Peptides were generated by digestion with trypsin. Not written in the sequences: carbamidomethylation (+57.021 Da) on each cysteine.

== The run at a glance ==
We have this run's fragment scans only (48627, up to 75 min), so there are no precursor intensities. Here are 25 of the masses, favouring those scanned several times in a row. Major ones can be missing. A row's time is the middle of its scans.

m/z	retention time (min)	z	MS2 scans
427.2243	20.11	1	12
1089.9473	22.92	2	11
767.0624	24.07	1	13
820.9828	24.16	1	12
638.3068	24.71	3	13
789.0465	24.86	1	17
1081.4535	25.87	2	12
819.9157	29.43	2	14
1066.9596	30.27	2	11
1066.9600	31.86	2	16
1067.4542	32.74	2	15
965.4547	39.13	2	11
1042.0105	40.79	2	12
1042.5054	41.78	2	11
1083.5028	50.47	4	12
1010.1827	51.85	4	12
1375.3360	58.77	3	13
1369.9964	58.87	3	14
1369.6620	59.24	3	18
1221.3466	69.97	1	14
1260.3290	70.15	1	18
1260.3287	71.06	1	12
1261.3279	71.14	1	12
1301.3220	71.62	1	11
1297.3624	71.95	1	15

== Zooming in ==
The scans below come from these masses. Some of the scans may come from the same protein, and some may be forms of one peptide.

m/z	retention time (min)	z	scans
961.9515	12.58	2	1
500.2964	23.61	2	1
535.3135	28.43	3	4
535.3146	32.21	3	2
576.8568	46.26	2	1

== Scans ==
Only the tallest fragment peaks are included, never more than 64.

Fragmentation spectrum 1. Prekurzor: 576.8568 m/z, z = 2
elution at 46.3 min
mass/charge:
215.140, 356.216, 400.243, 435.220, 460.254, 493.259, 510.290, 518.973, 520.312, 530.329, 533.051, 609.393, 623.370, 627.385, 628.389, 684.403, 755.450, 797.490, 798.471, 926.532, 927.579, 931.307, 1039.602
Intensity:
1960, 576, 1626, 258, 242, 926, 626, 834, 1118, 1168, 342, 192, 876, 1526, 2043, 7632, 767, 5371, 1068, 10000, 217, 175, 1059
Fragment annotation:
ion	m/z
y5	684.403
y6 +I	797.490
y7 +E	926.532
y8++ +L	520.312
internal-HKIM	510.290
Proposed peptides:
1) LLEIHKIMR (high, 90%)

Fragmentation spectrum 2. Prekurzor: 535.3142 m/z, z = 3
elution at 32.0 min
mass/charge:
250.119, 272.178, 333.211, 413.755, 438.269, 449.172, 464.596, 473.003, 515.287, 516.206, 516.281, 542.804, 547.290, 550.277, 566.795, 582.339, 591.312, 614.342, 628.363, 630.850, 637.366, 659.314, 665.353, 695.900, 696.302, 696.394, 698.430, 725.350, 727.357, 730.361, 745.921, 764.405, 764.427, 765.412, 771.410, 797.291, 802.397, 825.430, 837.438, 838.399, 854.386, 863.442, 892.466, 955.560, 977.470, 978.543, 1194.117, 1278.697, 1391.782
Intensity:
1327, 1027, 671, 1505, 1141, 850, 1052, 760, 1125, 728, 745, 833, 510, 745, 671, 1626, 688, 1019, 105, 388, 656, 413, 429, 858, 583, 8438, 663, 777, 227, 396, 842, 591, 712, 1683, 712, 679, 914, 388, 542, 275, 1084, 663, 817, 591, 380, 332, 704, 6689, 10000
Fragment annotation:
ion	m/z
y2 +PR	272.178
y7	955.560
y9 +HW	1278.697
y10 +L	1391.782
y10++	696.394
y10+++	464.596
b6	764.405
y9-H2O++	630.850
Proposed peptides:
1) VLLHWDLLRWPR (high, 90%)

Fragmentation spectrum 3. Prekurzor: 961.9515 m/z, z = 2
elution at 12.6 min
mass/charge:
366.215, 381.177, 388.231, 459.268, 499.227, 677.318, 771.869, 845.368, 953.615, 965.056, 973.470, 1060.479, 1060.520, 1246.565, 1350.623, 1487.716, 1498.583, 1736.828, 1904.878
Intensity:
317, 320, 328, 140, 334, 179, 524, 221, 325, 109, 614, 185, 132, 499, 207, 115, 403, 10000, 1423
Fragment annotation: -
Proposed peptides: not identified

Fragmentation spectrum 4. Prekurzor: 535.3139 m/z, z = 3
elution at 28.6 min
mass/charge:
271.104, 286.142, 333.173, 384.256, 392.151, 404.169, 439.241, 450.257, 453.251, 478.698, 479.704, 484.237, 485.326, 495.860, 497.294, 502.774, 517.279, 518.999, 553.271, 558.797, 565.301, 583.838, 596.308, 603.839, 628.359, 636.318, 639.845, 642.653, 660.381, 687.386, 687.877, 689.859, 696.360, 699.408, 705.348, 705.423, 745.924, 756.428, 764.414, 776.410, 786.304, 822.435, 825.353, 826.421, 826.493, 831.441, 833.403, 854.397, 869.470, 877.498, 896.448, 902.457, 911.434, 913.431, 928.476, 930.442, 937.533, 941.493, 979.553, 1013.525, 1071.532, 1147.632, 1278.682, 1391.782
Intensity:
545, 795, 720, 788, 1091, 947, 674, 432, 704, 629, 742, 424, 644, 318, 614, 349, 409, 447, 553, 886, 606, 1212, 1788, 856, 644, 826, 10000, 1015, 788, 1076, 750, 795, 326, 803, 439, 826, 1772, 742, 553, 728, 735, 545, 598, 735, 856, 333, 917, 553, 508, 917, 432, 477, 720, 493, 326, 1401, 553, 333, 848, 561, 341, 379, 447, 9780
Same precursor as scan 2, but 3 min earlier. Shared peaks include scan 2's b6, y9 and y10.
Fragment annotation:
ion	m/z
y9	1278.682
y9++	639.845
y10 +L	1391.782
b6	764.414
b7 +L	877.498
y7-H2O	937.533
y10-H2O++	687.386
y10-NH3++	687.877
Proposed peptides:
1) VLLHWDLLRWPR (moderate, 75%)

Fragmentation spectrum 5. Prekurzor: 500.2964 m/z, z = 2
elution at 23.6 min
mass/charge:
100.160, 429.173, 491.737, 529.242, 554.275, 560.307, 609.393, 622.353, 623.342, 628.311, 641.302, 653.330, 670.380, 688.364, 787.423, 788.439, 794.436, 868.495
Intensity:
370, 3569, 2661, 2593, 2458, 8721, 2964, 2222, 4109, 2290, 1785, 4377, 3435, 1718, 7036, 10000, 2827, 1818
Fragment annotation:
ion	m/z
y5	560.307
y6 +Q	688.364
y7 +V	787.423
y8-H2O	868.495
Proposed peptides:
1) LVVQIDNAK (moderate, 80%)

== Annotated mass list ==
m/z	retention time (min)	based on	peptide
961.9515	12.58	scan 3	unknown
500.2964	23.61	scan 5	LVVQIDNAK (uncertain)
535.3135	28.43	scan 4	VLLHWDLLRWPR (uncertain)
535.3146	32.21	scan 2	VLLHWDLLRWPR
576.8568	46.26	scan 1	LLEIHKIMR